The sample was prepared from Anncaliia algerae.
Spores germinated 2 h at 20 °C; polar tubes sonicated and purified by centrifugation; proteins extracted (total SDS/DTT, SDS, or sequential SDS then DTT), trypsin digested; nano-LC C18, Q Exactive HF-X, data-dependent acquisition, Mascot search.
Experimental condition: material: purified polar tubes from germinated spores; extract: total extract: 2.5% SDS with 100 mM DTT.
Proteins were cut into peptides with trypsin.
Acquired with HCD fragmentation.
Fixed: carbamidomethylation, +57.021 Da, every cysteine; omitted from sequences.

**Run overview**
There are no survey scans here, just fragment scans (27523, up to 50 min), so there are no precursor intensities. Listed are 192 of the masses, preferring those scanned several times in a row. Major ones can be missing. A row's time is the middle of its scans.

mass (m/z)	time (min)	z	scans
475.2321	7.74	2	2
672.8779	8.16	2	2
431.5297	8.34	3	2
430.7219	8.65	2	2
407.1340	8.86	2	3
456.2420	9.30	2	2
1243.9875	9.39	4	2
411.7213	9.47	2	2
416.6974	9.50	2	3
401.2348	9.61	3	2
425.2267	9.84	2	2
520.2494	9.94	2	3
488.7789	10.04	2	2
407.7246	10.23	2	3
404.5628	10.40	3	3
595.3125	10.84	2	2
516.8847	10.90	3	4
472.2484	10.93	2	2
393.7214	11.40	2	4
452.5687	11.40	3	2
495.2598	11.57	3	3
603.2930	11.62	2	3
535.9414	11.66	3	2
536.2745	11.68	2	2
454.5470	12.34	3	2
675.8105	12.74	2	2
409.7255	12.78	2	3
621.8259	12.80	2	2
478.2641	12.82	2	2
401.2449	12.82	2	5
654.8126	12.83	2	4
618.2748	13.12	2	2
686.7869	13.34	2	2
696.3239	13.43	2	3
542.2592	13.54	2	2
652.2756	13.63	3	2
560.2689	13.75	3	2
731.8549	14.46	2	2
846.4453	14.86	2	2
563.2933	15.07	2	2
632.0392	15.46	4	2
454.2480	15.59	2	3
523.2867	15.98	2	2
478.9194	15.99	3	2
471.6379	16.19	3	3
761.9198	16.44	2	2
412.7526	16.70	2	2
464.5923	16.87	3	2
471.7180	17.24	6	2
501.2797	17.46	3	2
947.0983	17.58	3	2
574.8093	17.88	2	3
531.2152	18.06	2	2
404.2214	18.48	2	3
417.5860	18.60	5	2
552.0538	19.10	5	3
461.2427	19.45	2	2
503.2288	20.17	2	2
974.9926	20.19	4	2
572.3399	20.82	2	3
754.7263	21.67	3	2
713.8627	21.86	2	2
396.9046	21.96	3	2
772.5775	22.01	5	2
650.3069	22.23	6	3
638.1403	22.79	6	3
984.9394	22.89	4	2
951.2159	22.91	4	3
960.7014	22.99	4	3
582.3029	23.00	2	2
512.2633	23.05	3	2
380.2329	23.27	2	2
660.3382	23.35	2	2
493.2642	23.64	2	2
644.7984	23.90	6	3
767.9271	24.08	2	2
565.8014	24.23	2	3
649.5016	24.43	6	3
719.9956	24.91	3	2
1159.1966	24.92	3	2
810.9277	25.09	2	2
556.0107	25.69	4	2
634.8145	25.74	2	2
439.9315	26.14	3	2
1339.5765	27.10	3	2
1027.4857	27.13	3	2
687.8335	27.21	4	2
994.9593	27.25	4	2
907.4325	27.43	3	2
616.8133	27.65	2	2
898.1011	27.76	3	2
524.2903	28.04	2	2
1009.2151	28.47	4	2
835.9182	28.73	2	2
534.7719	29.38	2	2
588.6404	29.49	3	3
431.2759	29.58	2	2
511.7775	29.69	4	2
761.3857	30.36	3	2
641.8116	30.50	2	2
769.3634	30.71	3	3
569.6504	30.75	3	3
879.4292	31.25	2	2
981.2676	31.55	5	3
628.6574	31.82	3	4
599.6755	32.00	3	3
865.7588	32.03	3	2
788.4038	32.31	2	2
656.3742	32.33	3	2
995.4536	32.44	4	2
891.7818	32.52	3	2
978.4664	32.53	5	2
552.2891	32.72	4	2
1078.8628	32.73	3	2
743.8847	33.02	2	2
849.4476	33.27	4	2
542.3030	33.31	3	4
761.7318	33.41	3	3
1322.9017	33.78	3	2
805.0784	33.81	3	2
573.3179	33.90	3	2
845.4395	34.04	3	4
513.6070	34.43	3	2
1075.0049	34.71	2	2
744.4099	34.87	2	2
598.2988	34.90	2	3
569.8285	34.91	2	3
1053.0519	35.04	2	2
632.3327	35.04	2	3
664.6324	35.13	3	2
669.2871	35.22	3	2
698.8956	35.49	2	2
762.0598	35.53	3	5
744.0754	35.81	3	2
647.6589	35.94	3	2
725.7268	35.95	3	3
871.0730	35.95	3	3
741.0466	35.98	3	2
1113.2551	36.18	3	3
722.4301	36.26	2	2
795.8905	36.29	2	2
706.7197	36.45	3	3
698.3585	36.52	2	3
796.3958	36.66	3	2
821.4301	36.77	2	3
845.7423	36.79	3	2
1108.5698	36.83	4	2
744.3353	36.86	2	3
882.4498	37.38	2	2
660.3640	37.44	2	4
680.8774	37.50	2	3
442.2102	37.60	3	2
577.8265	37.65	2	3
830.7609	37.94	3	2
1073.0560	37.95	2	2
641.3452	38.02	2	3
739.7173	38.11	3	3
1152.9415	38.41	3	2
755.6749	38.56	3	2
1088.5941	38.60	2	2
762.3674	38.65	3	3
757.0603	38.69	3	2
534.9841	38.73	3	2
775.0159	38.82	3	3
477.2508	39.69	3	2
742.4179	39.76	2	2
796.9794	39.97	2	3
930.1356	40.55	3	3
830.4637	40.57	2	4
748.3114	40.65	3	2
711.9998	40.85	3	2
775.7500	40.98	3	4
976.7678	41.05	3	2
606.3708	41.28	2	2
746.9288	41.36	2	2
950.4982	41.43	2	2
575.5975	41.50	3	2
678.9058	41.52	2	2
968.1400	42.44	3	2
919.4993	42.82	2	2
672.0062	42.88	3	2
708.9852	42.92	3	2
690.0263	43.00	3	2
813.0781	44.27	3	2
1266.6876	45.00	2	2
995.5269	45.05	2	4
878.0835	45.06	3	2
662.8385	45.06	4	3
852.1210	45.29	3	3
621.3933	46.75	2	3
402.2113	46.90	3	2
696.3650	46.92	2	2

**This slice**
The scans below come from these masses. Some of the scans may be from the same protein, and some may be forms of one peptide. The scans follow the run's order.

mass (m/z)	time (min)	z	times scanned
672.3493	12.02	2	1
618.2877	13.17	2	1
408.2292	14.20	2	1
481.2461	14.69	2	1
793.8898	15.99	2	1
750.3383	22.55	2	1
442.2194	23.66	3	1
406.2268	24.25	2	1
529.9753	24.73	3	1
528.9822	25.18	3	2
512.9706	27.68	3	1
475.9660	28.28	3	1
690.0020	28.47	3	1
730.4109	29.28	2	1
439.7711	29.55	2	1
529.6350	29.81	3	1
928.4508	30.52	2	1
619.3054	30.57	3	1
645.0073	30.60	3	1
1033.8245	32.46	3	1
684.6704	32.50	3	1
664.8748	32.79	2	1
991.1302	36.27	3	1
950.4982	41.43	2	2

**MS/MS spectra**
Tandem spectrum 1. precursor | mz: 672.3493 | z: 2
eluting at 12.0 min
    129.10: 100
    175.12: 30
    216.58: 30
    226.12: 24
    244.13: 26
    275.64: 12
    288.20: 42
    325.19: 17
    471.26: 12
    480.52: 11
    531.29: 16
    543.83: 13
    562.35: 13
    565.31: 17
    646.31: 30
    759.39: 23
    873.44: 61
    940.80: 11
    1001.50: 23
Best match: VDKQNLDNEIR (99%)
Protein: Piwi domain-containing protein (H312_02661, A0A059EY11)
Peak assignments:
mz,ion
175.12,y1
244.13,int DK
288.20,y2
325.19,b3-H2O
471.26,b4
531.29,y4
565.31,y9++
646.31,y5
759.39,y6
873.44,y7
1001.50,y8

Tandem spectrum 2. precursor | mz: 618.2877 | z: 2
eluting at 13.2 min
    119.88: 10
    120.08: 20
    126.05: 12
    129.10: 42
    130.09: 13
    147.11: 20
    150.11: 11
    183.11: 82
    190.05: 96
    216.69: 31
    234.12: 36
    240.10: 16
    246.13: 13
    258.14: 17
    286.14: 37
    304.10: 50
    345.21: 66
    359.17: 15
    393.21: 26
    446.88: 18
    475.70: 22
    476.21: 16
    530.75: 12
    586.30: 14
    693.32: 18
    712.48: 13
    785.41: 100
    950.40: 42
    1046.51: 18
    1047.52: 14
Best match: (ac)-M(ox)NFPCQRPK (95%)
Protein: Piwi domain-containing protein (H312_02661, A0A059EY11)
Peak assignments:
mz,ion
120.08,F immonium
129.10,y1-H2O
130.09,y1-NH3
147.11,y1
190.05,b1
240.10,b2-CH4SO
304.10,b2
359.17,int NFP
393.21,y6++
785.41,y6
1046.51,y8

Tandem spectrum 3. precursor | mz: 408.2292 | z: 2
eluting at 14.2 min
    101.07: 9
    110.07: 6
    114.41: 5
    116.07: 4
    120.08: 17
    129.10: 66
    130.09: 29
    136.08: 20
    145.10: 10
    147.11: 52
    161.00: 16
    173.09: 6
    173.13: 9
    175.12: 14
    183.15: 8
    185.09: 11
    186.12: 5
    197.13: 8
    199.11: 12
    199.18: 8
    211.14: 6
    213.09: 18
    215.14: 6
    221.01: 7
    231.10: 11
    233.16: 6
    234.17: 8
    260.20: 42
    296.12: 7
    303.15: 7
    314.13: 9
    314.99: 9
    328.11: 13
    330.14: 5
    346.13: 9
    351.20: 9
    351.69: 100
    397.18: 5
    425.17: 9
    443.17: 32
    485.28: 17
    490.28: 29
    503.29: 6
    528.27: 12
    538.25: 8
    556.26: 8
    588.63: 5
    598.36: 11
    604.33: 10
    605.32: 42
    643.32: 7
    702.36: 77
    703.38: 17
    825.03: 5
Best match: IPDTELK (75%) or another sequence or form (25%)
Protein: Piwi domain-containing protein (H312_02661, A0A059EY11), if the peptide is right
Peak assignments:
mz,ion
129.10,y1-H2O
130.09,y1-NH3
147.11,y1
183.15,a2
185.09,int PD-CO
211.14,b2
213.09,int PD
231.10,int TE
260.20,y2
296.12,int PDT-H2O
314.13,int PDT
328.11,int DTE-H2O
346.13,int DTE
351.69,y6++
443.17,int PDTE
490.28,y4
528.27,a5
538.25,b5-H2O
556.26,b5
605.32,y5
702.36,y6

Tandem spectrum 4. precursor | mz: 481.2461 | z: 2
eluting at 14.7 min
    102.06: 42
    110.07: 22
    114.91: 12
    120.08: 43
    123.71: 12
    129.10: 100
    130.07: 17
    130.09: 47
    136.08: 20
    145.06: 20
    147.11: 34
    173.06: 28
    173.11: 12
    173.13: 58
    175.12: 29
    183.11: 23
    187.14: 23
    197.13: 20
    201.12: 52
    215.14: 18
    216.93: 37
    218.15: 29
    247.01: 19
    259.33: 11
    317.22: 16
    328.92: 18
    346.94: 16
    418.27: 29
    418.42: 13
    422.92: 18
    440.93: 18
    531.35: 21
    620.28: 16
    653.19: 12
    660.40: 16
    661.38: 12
Best match: DGEEITVAK (99%)
Protein: Piwi domain-containing protein (H312_02661, A0A059EY11)
Peak assignments:
mz,ion
102.06,E immonium
129.10,y1-H2O
130.09,y1-NH3
145.06,a2
147.11,y1
173.06,b2
201.12,y2-NH3
218.15,y2
317.22,y3
418.27,y4
531.35,y5

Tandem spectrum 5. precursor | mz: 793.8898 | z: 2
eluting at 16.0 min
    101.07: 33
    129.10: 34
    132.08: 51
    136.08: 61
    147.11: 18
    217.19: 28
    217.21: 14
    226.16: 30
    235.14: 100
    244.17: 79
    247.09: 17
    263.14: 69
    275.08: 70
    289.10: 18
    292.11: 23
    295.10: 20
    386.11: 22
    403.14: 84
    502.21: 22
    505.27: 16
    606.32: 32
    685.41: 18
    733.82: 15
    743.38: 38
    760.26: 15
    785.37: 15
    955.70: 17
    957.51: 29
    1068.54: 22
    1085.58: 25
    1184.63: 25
Best match: NCQVQTLHTNFPK (99%)
Protein: Piwi domain-containing protein (H312_02661, A0A059EY11)
Peak assignments:
mz,ion
101.07,Q immonium
129.10,y1-H2O
147.11,y1
226.16,y2-H2O
244.17,y2
247.09,a2
275.08,b2
289.10,int CQ
386.11,b3-NH3
403.14,b3
502.21,b4
505.27,y4
606.32,y5
743.38,y6
785.37,p-NH3++
957.51,y8
1068.54,y9-NH3
1085.58,y9
1184.63,y10

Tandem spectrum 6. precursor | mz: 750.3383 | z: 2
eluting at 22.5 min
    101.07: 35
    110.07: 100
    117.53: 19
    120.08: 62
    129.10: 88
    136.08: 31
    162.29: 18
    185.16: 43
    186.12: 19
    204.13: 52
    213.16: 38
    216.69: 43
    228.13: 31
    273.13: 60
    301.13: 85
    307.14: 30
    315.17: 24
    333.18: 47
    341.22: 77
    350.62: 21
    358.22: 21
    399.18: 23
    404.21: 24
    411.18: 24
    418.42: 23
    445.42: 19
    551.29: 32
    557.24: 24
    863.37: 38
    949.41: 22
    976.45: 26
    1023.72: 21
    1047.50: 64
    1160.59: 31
Best match: HYQQMNFFAEGK (99%)
Protein: Piwi domain-containing protein (H312_02661, A0A059EY11)
Peak assignments:
mz,ion
101.07,Q immonium
110.07,H immonium
120.08,F immonium
129.10,y1-H2O
136.08,Y immonium
186.12,y2-H2O
204.13,y2
273.13,a2
301.13,b2
315.17,y3-H2O
333.18,y3
404.21,y4
411.18,b3-H2O
551.29,y5
557.24,b4
949.41,b7

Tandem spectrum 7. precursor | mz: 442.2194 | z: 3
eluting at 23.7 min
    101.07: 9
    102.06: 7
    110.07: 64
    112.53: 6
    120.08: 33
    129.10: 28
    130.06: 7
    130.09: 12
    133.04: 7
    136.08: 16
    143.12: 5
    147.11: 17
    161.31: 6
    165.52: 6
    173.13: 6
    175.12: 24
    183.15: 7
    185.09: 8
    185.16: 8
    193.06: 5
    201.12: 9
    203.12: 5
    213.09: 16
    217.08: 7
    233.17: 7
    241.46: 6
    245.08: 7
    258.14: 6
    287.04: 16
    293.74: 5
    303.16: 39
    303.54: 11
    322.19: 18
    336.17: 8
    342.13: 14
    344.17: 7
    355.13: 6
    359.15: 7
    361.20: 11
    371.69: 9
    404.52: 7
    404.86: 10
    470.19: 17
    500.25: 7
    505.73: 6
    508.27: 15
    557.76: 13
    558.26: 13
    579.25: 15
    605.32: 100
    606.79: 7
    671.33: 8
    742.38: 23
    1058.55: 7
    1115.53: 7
Best match: LPDEQHPFWR (99%)
Protein: Piwi domain-containing protein (H312_02661, A0A059EY11)
Peak assignments:
mz,ion
101.07,Q immonium
102.06,E immonium
110.07,H immonium
120.08,F immonium
175.12,y1
183.15,a2
185.09,int PD-CO
213.09,int PD
217.08,int DE-CO
245.08,int DE
303.16,y4++
342.13,int PDE
344.17,y2-NH3
361.20,y2
371.69,y5++
404.52,y9+++
404.86,y9+++ M+1
470.19,int PDEQ
500.25,y7++
508.27,y3
557.76,y8++
558.26,y8++ M+1
605.32,y4
742.38,y5

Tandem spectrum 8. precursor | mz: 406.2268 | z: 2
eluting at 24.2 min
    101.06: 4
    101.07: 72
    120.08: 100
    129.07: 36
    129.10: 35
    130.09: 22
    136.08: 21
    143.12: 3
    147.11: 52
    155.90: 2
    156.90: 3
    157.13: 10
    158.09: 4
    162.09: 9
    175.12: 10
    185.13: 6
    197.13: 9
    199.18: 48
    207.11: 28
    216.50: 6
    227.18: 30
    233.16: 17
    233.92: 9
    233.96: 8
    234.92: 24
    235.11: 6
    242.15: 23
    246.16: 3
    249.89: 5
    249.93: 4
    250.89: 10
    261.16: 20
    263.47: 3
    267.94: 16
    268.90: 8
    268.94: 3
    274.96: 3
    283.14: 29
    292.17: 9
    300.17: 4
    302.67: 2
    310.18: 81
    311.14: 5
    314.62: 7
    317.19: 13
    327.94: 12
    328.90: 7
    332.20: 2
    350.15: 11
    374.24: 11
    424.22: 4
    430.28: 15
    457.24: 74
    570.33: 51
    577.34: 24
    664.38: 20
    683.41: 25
Best match: FSFIAAR (99%)
Protein: Piwi domain-containing protein (H312_02661, A0A059EY11)
Peak assignments:
mz,ion
120.08,F immonium
158.09,y1-NH3
175.12,y1
207.11,a2
235.11,b2
246.16,y2
300.17,y3-NH3
317.19,y3
332.20,int FIA
430.28,y4
577.34,y5
664.38,y6

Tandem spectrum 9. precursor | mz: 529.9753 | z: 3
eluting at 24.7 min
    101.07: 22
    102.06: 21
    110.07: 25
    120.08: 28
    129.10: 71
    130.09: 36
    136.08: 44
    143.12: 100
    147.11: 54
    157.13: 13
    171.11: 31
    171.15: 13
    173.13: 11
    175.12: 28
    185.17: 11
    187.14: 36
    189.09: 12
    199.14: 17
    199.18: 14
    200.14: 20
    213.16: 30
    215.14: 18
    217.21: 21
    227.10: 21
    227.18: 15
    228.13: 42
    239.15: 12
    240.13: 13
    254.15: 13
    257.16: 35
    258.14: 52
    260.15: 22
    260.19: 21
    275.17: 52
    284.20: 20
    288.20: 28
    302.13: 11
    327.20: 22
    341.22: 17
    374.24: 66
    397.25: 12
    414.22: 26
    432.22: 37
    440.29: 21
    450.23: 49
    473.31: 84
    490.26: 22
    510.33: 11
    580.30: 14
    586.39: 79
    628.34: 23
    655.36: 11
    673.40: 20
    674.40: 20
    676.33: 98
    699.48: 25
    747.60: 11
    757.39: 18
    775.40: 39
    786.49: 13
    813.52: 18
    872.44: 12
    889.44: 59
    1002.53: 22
Best match: KGYTPEVNLIVVQK (99%)
Protein: Piwi domain-containing protein (H312_02661, A0A059EY11)
Peak assignments:
mz,ion
101.07,Q immonium
102.06,E immonium
129.10,y1-H2O
130.09,y1-NH3
136.08,Y immonium
147.11,y1
171.15,int VV-CO
185.17,int IV-CO
199.14,int VV
199.18,int LI-CO
200.14,int NL-CO
213.16,int IV
227.10,int PE
227.18,int LI
228.13,int NL
257.16,y2-H2O
258.14,y2-NH3
275.17,y2
327.20,int VNL
341.22,int NLI
374.24,y3
432.22,b4-H2O
440.29,int VNLI
450.23,b4
473.31,y4
586.39,y5
676.33,b6
699.48,y6
757.39,b7-H2O
775.40,b7
813.52,y7
889.44,b8
1002.53,b9

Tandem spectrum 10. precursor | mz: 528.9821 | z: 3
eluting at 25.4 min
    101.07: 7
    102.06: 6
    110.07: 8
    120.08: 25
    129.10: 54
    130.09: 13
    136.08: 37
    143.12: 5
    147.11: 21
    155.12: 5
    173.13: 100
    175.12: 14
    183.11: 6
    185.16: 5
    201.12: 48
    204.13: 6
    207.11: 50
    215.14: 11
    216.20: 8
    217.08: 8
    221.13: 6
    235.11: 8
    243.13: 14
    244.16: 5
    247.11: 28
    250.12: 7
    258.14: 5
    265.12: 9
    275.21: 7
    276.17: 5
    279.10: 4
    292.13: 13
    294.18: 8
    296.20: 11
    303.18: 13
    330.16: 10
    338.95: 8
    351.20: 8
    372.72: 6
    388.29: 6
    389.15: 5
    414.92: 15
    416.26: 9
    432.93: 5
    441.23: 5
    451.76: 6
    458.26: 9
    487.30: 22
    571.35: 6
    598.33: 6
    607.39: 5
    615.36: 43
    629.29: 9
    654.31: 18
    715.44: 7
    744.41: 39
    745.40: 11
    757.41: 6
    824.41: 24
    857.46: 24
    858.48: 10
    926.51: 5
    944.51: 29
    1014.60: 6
Best match: KSEIIADLNNVIKK (90%)
Protein: Piwi domain-containing protein (H312_02661, A0A059EY11)
Peak assignments:
mz,ion
102.06,E immonium
129.10,y1-H2O
130.09,y1-NH3
147.11,y1
275.21,y2
388.29,y3
441.23,b4-NH3
458.26,b4
571.35,b5
757.41,b7
1014.60,y9

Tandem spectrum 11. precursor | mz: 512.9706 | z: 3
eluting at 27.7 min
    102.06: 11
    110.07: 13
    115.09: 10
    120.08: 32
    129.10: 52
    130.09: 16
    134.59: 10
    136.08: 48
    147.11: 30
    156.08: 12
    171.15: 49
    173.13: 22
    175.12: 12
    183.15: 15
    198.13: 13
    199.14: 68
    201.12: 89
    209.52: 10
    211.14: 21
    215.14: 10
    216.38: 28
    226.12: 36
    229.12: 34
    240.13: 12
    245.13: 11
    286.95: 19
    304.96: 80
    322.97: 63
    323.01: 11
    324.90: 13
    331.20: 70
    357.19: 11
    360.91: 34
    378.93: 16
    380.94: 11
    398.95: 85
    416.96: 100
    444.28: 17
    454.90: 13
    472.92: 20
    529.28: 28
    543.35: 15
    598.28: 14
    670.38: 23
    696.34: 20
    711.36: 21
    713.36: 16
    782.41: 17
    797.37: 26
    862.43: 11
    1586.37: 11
Best match: KEQPDLALVVLPSK (90%)
Protein: Piwi domain-containing protein (H312_02661, A0A059EY11)
Peak assignments:
mz,ion
102.06,E immonium
129.10,y1-H2O
130.09,y1-NH3
147.11,y1
240.13,b2-H2O
331.20,y3
444.28,y4
543.35,y5
598.28,b5
711.36,b6
782.41,b7

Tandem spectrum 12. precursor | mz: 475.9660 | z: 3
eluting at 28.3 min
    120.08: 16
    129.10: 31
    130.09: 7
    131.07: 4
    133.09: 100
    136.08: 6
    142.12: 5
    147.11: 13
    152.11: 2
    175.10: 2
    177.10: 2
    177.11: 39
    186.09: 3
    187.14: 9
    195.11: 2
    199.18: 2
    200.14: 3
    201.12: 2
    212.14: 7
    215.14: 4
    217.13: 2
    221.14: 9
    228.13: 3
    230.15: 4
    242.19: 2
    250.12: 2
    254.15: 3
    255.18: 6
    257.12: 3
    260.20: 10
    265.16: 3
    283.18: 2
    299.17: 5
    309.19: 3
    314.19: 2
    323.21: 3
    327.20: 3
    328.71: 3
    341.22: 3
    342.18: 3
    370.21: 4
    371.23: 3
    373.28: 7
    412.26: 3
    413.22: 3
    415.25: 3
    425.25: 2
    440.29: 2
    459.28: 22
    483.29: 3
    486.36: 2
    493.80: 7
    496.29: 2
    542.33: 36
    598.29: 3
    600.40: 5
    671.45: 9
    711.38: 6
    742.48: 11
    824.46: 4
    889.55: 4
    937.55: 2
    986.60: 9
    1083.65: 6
Best match: LTKPPFAANILLK (99%)
Protein: Piwi domain-containing protein (H312_02661, A0A059EY11)
Peak assignments:
mz,ion
120.08,F immonium
129.10,y1-H2O
130.09,y1-NH3
147.11,y1
187.14,y3++
215.14,b2
242.19,y2-H2O
257.12,int AAN
260.20,y2
299.17,int ANI
309.19,int TKP-H2O
323.21,int KPP
327.20,int TKP
341.22,int NIL
342.18,int PPF
370.21,int AANI
373.28,y3
412.26,int ANIL
413.22,int PPFA
440.29,b4
486.36,y4
493.80,y9++
542.33,y10++
600.40,y5
671.45,y6
742.48,y7
889.55,y8
986.60,y9
1083.65,y10

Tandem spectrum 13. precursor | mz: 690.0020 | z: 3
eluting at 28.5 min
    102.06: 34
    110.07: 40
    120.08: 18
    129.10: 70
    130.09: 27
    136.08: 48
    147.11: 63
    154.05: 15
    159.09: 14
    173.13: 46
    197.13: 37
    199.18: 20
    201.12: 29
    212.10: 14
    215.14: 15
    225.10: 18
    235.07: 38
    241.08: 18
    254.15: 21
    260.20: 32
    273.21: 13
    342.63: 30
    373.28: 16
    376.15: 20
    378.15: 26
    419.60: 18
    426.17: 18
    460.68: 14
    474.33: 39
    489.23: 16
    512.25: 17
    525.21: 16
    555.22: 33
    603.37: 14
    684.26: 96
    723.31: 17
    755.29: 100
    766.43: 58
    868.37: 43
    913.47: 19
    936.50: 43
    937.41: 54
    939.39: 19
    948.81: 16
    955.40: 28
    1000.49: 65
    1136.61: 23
Best match: HSSNEEALSISM(ox)YETIIK (99%)
Protein: Piwi domain-containing protein (H312_02661, A0A059EY11)
Peak assignments:
mz,ion
102.06,E immonium
110.07,H immonium
129.10,y1-H2O
130.09,y1-NH3
136.08,Y immonium
147.11,y1
173.13,int LS-CO
197.13,int TI-H2O
201.12,int LS
215.14,int TI
225.10,b2
235.07,int SM(ox)
260.20,y2
342.63,b6++
373.28,y3
378.15,b7++
426.17,b4
474.33,y4
555.22,b5
603.37,y5
684.26,b6
755.29,b7
766.43,y6
868.37,b8
913.47,y7
936.50,y8-CH4SO
937.41,b9-H2O
955.40,b9
1000.49,y8

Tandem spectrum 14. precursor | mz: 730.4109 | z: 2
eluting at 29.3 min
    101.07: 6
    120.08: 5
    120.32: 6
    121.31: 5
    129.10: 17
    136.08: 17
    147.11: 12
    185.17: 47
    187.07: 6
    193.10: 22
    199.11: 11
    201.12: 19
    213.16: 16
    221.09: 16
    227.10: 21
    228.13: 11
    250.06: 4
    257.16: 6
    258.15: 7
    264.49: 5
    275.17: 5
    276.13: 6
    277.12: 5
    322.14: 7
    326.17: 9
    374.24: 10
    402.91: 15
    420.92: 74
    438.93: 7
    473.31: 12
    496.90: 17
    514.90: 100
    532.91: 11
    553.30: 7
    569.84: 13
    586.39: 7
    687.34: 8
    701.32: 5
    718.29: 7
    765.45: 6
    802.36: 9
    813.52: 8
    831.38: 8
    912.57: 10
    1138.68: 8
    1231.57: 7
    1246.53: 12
Relative to scan 9, this peptide measures about 128.10 Da lighter. Recurring here: scan 9's y1, y2, y3, y4, y5 and y7. Moved by the same mass: scan 9's b4 to 322.14 (b3 here).
Best match: GYTPEVNLIVVQK (99%)
Protein: Piwi domain-containing protein (H312_02661, A0A059EY11)
Peak assignments:
mz,ion
101.07,Q immonium
129.10,y1-H2O
136.08,Y immonium
147.11,y1
193.10,a2
221.09,b2
257.16,y2-H2O
258.15,y2-NH3
275.17,y2
322.14,b3
326.17,int PEV
374.24,y3
473.31,y4
553.30,int PEVNL
569.84,y10++
586.39,y5
813.52,y7
912.57,y8
1138.68,y10

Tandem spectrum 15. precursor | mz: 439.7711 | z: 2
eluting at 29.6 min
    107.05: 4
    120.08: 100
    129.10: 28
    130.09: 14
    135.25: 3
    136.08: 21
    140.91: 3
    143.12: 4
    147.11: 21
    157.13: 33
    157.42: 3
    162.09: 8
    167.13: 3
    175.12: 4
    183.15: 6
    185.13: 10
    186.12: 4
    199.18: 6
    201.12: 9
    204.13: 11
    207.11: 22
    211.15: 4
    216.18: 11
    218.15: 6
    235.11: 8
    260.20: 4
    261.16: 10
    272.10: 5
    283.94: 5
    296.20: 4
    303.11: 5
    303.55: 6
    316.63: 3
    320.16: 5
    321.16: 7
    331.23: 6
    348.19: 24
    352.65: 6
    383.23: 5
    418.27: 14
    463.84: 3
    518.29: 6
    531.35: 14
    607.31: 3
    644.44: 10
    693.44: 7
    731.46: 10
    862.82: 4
Best match: FSIISLAK (99%)
Protein: Piwi domain-containing protein (H312_02661, A0A059EY11)
Peak assignments:
mz,ion
120.08,F immonium
129.10,y1-H2O
130.09,y1-NH3
147.11,y1
157.13,int LA-CO
185.13,int LA
201.12,y2-NH3
207.11,a2
218.15,y2
235.11,b2
331.23,y3
348.19,b3
418.27,y4
531.35,y5
644.44,y6
731.46,y7

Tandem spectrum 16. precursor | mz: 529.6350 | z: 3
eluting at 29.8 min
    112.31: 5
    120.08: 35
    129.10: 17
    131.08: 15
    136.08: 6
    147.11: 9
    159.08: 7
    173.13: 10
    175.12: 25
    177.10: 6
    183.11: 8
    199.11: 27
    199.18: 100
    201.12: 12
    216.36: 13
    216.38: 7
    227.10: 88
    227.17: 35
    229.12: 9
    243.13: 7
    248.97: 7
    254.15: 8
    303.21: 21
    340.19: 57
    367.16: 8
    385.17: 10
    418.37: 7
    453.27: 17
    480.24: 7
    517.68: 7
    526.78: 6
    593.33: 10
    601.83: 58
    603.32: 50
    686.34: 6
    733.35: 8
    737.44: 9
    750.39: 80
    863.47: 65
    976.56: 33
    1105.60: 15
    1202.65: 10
Best match: ILSAPEIIFGNEKR (99%)
Protein: Piwi domain-containing protein (H312_02661, A0A059EY11)
Peak assignments:
mz,ion
120.08,F immonium
131.08,int SA-CO
159.08,int SA
173.13,int LS-CO
175.12,y1
183.11,int LS-H2O
199.11,int PE-CO
199.18,a2
201.12,int LS
227.10,int PE
227.17,b2
243.13,int EI
303.21,y2
340.19,int PEI
385.17,int SAPE
453.27,int PEII
593.33,b6-H2O
601.83,y10++
603.32,y5
750.39,y6
863.47,y7
976.56,y8
1105.60,y9
1202.65,y10

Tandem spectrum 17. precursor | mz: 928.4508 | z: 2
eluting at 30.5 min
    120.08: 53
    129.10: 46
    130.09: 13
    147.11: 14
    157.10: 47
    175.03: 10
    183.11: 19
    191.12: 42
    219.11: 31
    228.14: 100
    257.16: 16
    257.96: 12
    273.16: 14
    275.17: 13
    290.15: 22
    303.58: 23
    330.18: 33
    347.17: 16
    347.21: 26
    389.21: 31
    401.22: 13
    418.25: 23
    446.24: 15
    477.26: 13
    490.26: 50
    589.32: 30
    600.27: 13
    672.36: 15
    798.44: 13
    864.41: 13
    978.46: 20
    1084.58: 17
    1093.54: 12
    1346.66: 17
Best match: GVAFAFDGINQM(ox)VTNQK (99%)
Protein: Piwi domain-containing protein (H312_02661, A0A059EY11)
Peak assignments:
mz,ion
120.08,F immonium
129.10,a2
130.09,y1-NH3
147.11,y1
157.10,b2
191.12,int AF-CO
219.11,int AF
228.14,b3
257.16,y2-H2O
275.17,y2
290.15,int AFA
389.21,y3
418.25,a5
446.24,b5
490.26,y4
589.32,y5
864.41,y7
978.46,y8
1346.66,y12-CH4SO

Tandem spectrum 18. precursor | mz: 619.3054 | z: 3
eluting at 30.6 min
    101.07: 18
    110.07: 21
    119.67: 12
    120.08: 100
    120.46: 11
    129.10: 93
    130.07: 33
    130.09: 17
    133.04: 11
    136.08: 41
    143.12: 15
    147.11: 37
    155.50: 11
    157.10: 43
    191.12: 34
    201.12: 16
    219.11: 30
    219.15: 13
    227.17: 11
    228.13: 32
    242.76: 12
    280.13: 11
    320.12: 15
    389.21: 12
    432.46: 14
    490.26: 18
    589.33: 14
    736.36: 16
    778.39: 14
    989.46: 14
Same neutral mass as scan 17, in a different charge state and at about the same time. Recurring here: scan 17's b2, b3, y1, y3, y4 and y5.
Best match: GVAFAFDGINQM(ox)VTNQK (90%)
Protein: Piwi domain-containing protein (H312_02661, A0A059EY11)
Peak assignments:
mz,ion
101.07,Q immonium
120.08,F immonium
129.10,a2
130.09,y1-NH3
147.11,y1
157.10,b2
191.12,int AF-CO
201.12,int VT
219.11,int AF
228.13,b3
320.12,int FDG
389.21,y3
490.26,y4
589.33,y5
736.36,y6

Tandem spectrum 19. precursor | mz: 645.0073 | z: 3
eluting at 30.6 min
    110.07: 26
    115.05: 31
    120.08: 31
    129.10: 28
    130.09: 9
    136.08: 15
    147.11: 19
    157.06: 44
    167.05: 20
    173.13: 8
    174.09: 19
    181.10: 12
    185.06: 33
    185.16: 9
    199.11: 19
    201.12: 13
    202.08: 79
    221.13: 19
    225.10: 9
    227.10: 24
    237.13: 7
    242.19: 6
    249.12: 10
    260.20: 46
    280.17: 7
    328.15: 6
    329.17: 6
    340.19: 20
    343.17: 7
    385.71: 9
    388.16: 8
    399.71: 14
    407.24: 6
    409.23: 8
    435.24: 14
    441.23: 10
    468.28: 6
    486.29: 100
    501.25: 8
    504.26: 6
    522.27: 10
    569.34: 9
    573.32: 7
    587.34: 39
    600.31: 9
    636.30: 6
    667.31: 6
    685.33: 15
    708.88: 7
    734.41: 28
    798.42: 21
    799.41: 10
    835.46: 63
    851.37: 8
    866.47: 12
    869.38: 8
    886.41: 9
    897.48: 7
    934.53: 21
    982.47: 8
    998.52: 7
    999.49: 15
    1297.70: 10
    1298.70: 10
Best match: SNPTVHSYLVTFTPELK (99%)
Protein: Piwi domain-containing protein (H312_02661, A0A059EY11)
Peak assignments:
mz,ion
110.07,H immonium
120.08,F immonium
129.10,y1-H2O
130.09,y1-NH3
136.08,Y immonium
147.11,y1
173.13,int TV-CO
174.09,a2
181.10,int PT-H2O
185.06,b2-NH3
199.11,int PT
201.12,int TV
202.08,b2
221.13,int TF-CO
225.10,int HS
227.10,int PE
237.13,int VH
242.19,y2-H2O
249.12,int TF
260.20,y2
328.15,int TPE
340.19,int PEL
388.16,int HSY
409.23,y7-H2O++
435.24,int PTVH
441.23,int TPEL
468.28,y4-H2O
486.29,y4
501.25,int HSYL
522.27,int PTVHS
569.34,y5-H2O
587.34,y5
600.31,b11++
685.33,int PTVHSY
708.88,y12-H2O++
734.41,y6
835.46,y7
866.47,y15++
869.38,b8-NH3
886.41,b8
934.53,y8
982.47,b9-NH3
999.49,b9
1297.70,y11
1298.70,y11 M+1

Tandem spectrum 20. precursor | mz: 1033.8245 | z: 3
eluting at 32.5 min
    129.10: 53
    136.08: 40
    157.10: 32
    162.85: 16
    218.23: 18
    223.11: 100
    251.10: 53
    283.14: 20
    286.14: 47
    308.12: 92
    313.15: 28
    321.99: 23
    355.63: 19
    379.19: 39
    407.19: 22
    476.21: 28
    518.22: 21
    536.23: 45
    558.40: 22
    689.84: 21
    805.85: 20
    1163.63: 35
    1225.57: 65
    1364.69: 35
Best match: SYGVEIPTNYSYSCINSPSEYEAVLKK with an M+1 precursor (85%) or another sequence or form (15%)
Protein: Piwi domain-containing protein (H312_02661, A0A059EY11)
Peak assignments:
mz,ion
129.10,y1-H2O
136.08,Y immonium
157.10,int GV
223.11,a2
251.10,b2
286.14,int GVE
308.12,b3
313.15,int PTN
379.19,a4
407.19,b4
476.21,int PTNY
518.22,b5-H2O
536.23,b5
558.40,y5
1163.63,y10
1225.57,y21++
1364.69,y12

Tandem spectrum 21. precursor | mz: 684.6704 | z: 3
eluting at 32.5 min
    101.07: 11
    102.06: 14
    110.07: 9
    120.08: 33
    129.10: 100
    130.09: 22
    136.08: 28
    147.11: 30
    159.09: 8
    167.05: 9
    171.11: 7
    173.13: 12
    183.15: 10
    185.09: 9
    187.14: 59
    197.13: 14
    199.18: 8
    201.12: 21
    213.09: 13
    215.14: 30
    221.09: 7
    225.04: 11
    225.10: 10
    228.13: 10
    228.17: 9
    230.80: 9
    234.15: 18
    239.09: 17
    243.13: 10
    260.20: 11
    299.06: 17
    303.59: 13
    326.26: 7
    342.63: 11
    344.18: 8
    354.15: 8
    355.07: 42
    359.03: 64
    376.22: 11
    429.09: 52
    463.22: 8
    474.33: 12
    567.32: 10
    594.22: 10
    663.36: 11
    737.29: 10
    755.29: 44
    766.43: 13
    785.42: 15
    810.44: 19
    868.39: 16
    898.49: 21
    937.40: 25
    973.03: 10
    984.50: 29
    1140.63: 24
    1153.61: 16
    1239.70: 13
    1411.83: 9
Against scan 13, this peptide measures about 15.99 Da lighter. Shared peaks include that scan's b2, b6++, b7, b8, y1, y2, y4 and y6. Shifted by that mass: scan 13's y8 to 984.50.
Best match: HSSNEEALSISMYETIIK (99%)
Protein: Piwi domain-containing protein (H312_02661, A0A059EY11)
Peak assignments:
mz,ion
102.06,E immonium
110.07,H immonium
129.10,y1-H2O
130.09,y1-NH3
136.08,Y immonium
147.11,y1
187.14,y3++
225.10,b2
260.20,y2
342.63,b6++
344.18,int ETI
474.33,y4
737.29,b7-H2O
755.29,b7
766.43,y6
868.39,b8
937.40,b9-H2O
984.50,y8

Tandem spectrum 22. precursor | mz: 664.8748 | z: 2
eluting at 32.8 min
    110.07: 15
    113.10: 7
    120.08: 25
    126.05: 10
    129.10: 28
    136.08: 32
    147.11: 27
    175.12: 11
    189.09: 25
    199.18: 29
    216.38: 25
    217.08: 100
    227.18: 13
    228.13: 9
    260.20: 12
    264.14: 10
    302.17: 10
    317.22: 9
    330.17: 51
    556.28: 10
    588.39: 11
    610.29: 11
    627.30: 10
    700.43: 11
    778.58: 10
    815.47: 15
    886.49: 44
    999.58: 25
Best match: SEIIADLNNVIK (99%)
Protein: Piwi domain-containing protein (H312_02661, A0A059EY11)
Peak assignments:
mz,ion
129.10,y1-H2O
147.11,y1
189.09,a2
199.18,int II-CO
217.08,b2
227.18,int II
228.13,int LN
260.20,y2
302.17,a3
330.17,b3
700.43,y6
815.47,y7
886.49,y8
999.58,y9

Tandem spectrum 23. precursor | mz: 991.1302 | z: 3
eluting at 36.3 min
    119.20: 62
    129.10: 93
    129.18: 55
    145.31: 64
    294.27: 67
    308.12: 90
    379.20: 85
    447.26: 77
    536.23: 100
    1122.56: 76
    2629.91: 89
Best match: SYGVEIPTNYSYSCINSPSEYEAVLK with an M+1 precursor (60%) or another sequence or form (40%)
Protein: Piwi domain-containing protein (H312_02661, A0A059EY11), if the peptide is right
Peak assignments:
mz,ion
129.10,y1-H2O
308.12,b3
536.23,b5
1122.56,y10

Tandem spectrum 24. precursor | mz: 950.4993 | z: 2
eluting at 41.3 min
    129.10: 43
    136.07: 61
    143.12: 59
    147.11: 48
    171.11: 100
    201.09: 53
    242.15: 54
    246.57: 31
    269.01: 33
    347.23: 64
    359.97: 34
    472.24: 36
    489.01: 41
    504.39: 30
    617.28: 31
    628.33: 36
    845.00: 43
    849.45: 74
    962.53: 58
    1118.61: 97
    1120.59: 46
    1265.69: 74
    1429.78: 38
Best match: AVAETYFGVITQCILSK (99%)
Protein: Piwi domain-containing protein (H312_02661, A0A059EY11)
Peak assignments:
mz,ion
129.10,y1-H2O
136.07,Y immonium
143.12,a2
147.11,y1
171.11,b2
201.09,int AE
242.15,b3
347.23,y3
472.24,b5
617.28,b6-H2O
849.45,y7
962.53,y8
1118.61,y10
1265.69,y11

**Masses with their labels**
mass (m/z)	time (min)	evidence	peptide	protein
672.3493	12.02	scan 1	VDKQNLDNEIR	Piwi domain-containing protein (A0A059EY11)
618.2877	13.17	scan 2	(ac)-M(ox)NFPCQRPK	Piwi domain-containing protein (A0A059EY11)
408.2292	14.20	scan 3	IPDTELK (uncertain)	Piwi domain-containing protein (A0A059EY11), if the peptide is right
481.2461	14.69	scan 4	DGEEITVAK	Piwi domain-containing protein (A0A059EY11)
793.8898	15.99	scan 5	NCQVQTLHTNFPK	Piwi domain-containing protein (A0A059EY11)
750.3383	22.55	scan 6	HYQQMNFFAEGK	Piwi domain-containing protein (A0A059EY11)
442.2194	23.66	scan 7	LPDEQHPFWR	Piwi domain-containing protein (A0A059EY11)
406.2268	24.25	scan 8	FSFIAAR	Piwi domain-containing protein (A0A059EY11)
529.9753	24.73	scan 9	KGYTPEVNLIVVQK	Piwi domain-containing protein (A0A059EY11)
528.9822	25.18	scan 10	KSEIIADLNNVIKK	Piwi domain-containing protein (A0A059EY11)
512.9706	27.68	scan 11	KEQPDLALVVLPSK	Piwi domain-containing protein (A0A059EY11)
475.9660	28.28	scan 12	LTKPPFAANILLK	Piwi domain-containing protein (A0A059EY11)
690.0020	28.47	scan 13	HSSNEEALSISM(ox)YETIIK	Piwi domain-containing protein (A0A059EY11)
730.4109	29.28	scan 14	GYTPEVNLIVVQK	Piwi domain-containing protein (A0A059EY11)
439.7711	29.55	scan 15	FSIISLAK	Piwi domain-containing protein (A0A059EY11)
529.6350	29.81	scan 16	ILSAPEIIFGNEKR	Piwi domain-containing protein (A0A059EY11)
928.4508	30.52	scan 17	GVAFAFDGINQM(ox)VTNQK	Piwi domain-containing protein (A0A059EY11)
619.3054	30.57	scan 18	GVAFAFDGINQM(ox)VTNQK	Piwi domain-containing protein (A0A059EY11)
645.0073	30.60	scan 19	SNPTVHSYLVTFTPELK	Piwi domain-containing protein (A0A059EY11)
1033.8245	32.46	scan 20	SYGVEIPTNYSYSCINSPSEYEAVLKK with an M+1 precursor	Piwi domain-containing protein (A0A059EY11)
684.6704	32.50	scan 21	HSSNEEALSISMYETIIK	Piwi domain-containing protein (A0A059EY11)
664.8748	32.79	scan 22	SEIIADLNNVIK	Piwi domain-containing protein (A0A059EY11)
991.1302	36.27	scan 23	SYGVEIPTNYSYSCINSPSEYEAVLK with an M+1 precursor (uncertain)	Piwi domain-containing protein (A0A059EY11), if the peptide is right
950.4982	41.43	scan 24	AVAETYFGVITQCILSK	Piwi domain-containing protein (A0A059EY11)

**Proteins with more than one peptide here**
- Scans 1, 2, 4, 5, 6, 7, 8, 9, 10, 11, 12, 13, 14, 15, 16, 17, 18, 19, 20, 21, 22 and 24: 20 peptides of Piwi domain-containing protein (H312_02661, A0A059EY11). These scans cover residues 1-9, 27-43, 60-76, 100-129, 202-211, 219-231, 251-259, 324-330, 360-373, 398-416, 424-463, 473-489, 494-506, 571-584 and 632-645 of its 789 residues. Scans 3 and 23 may belong here too.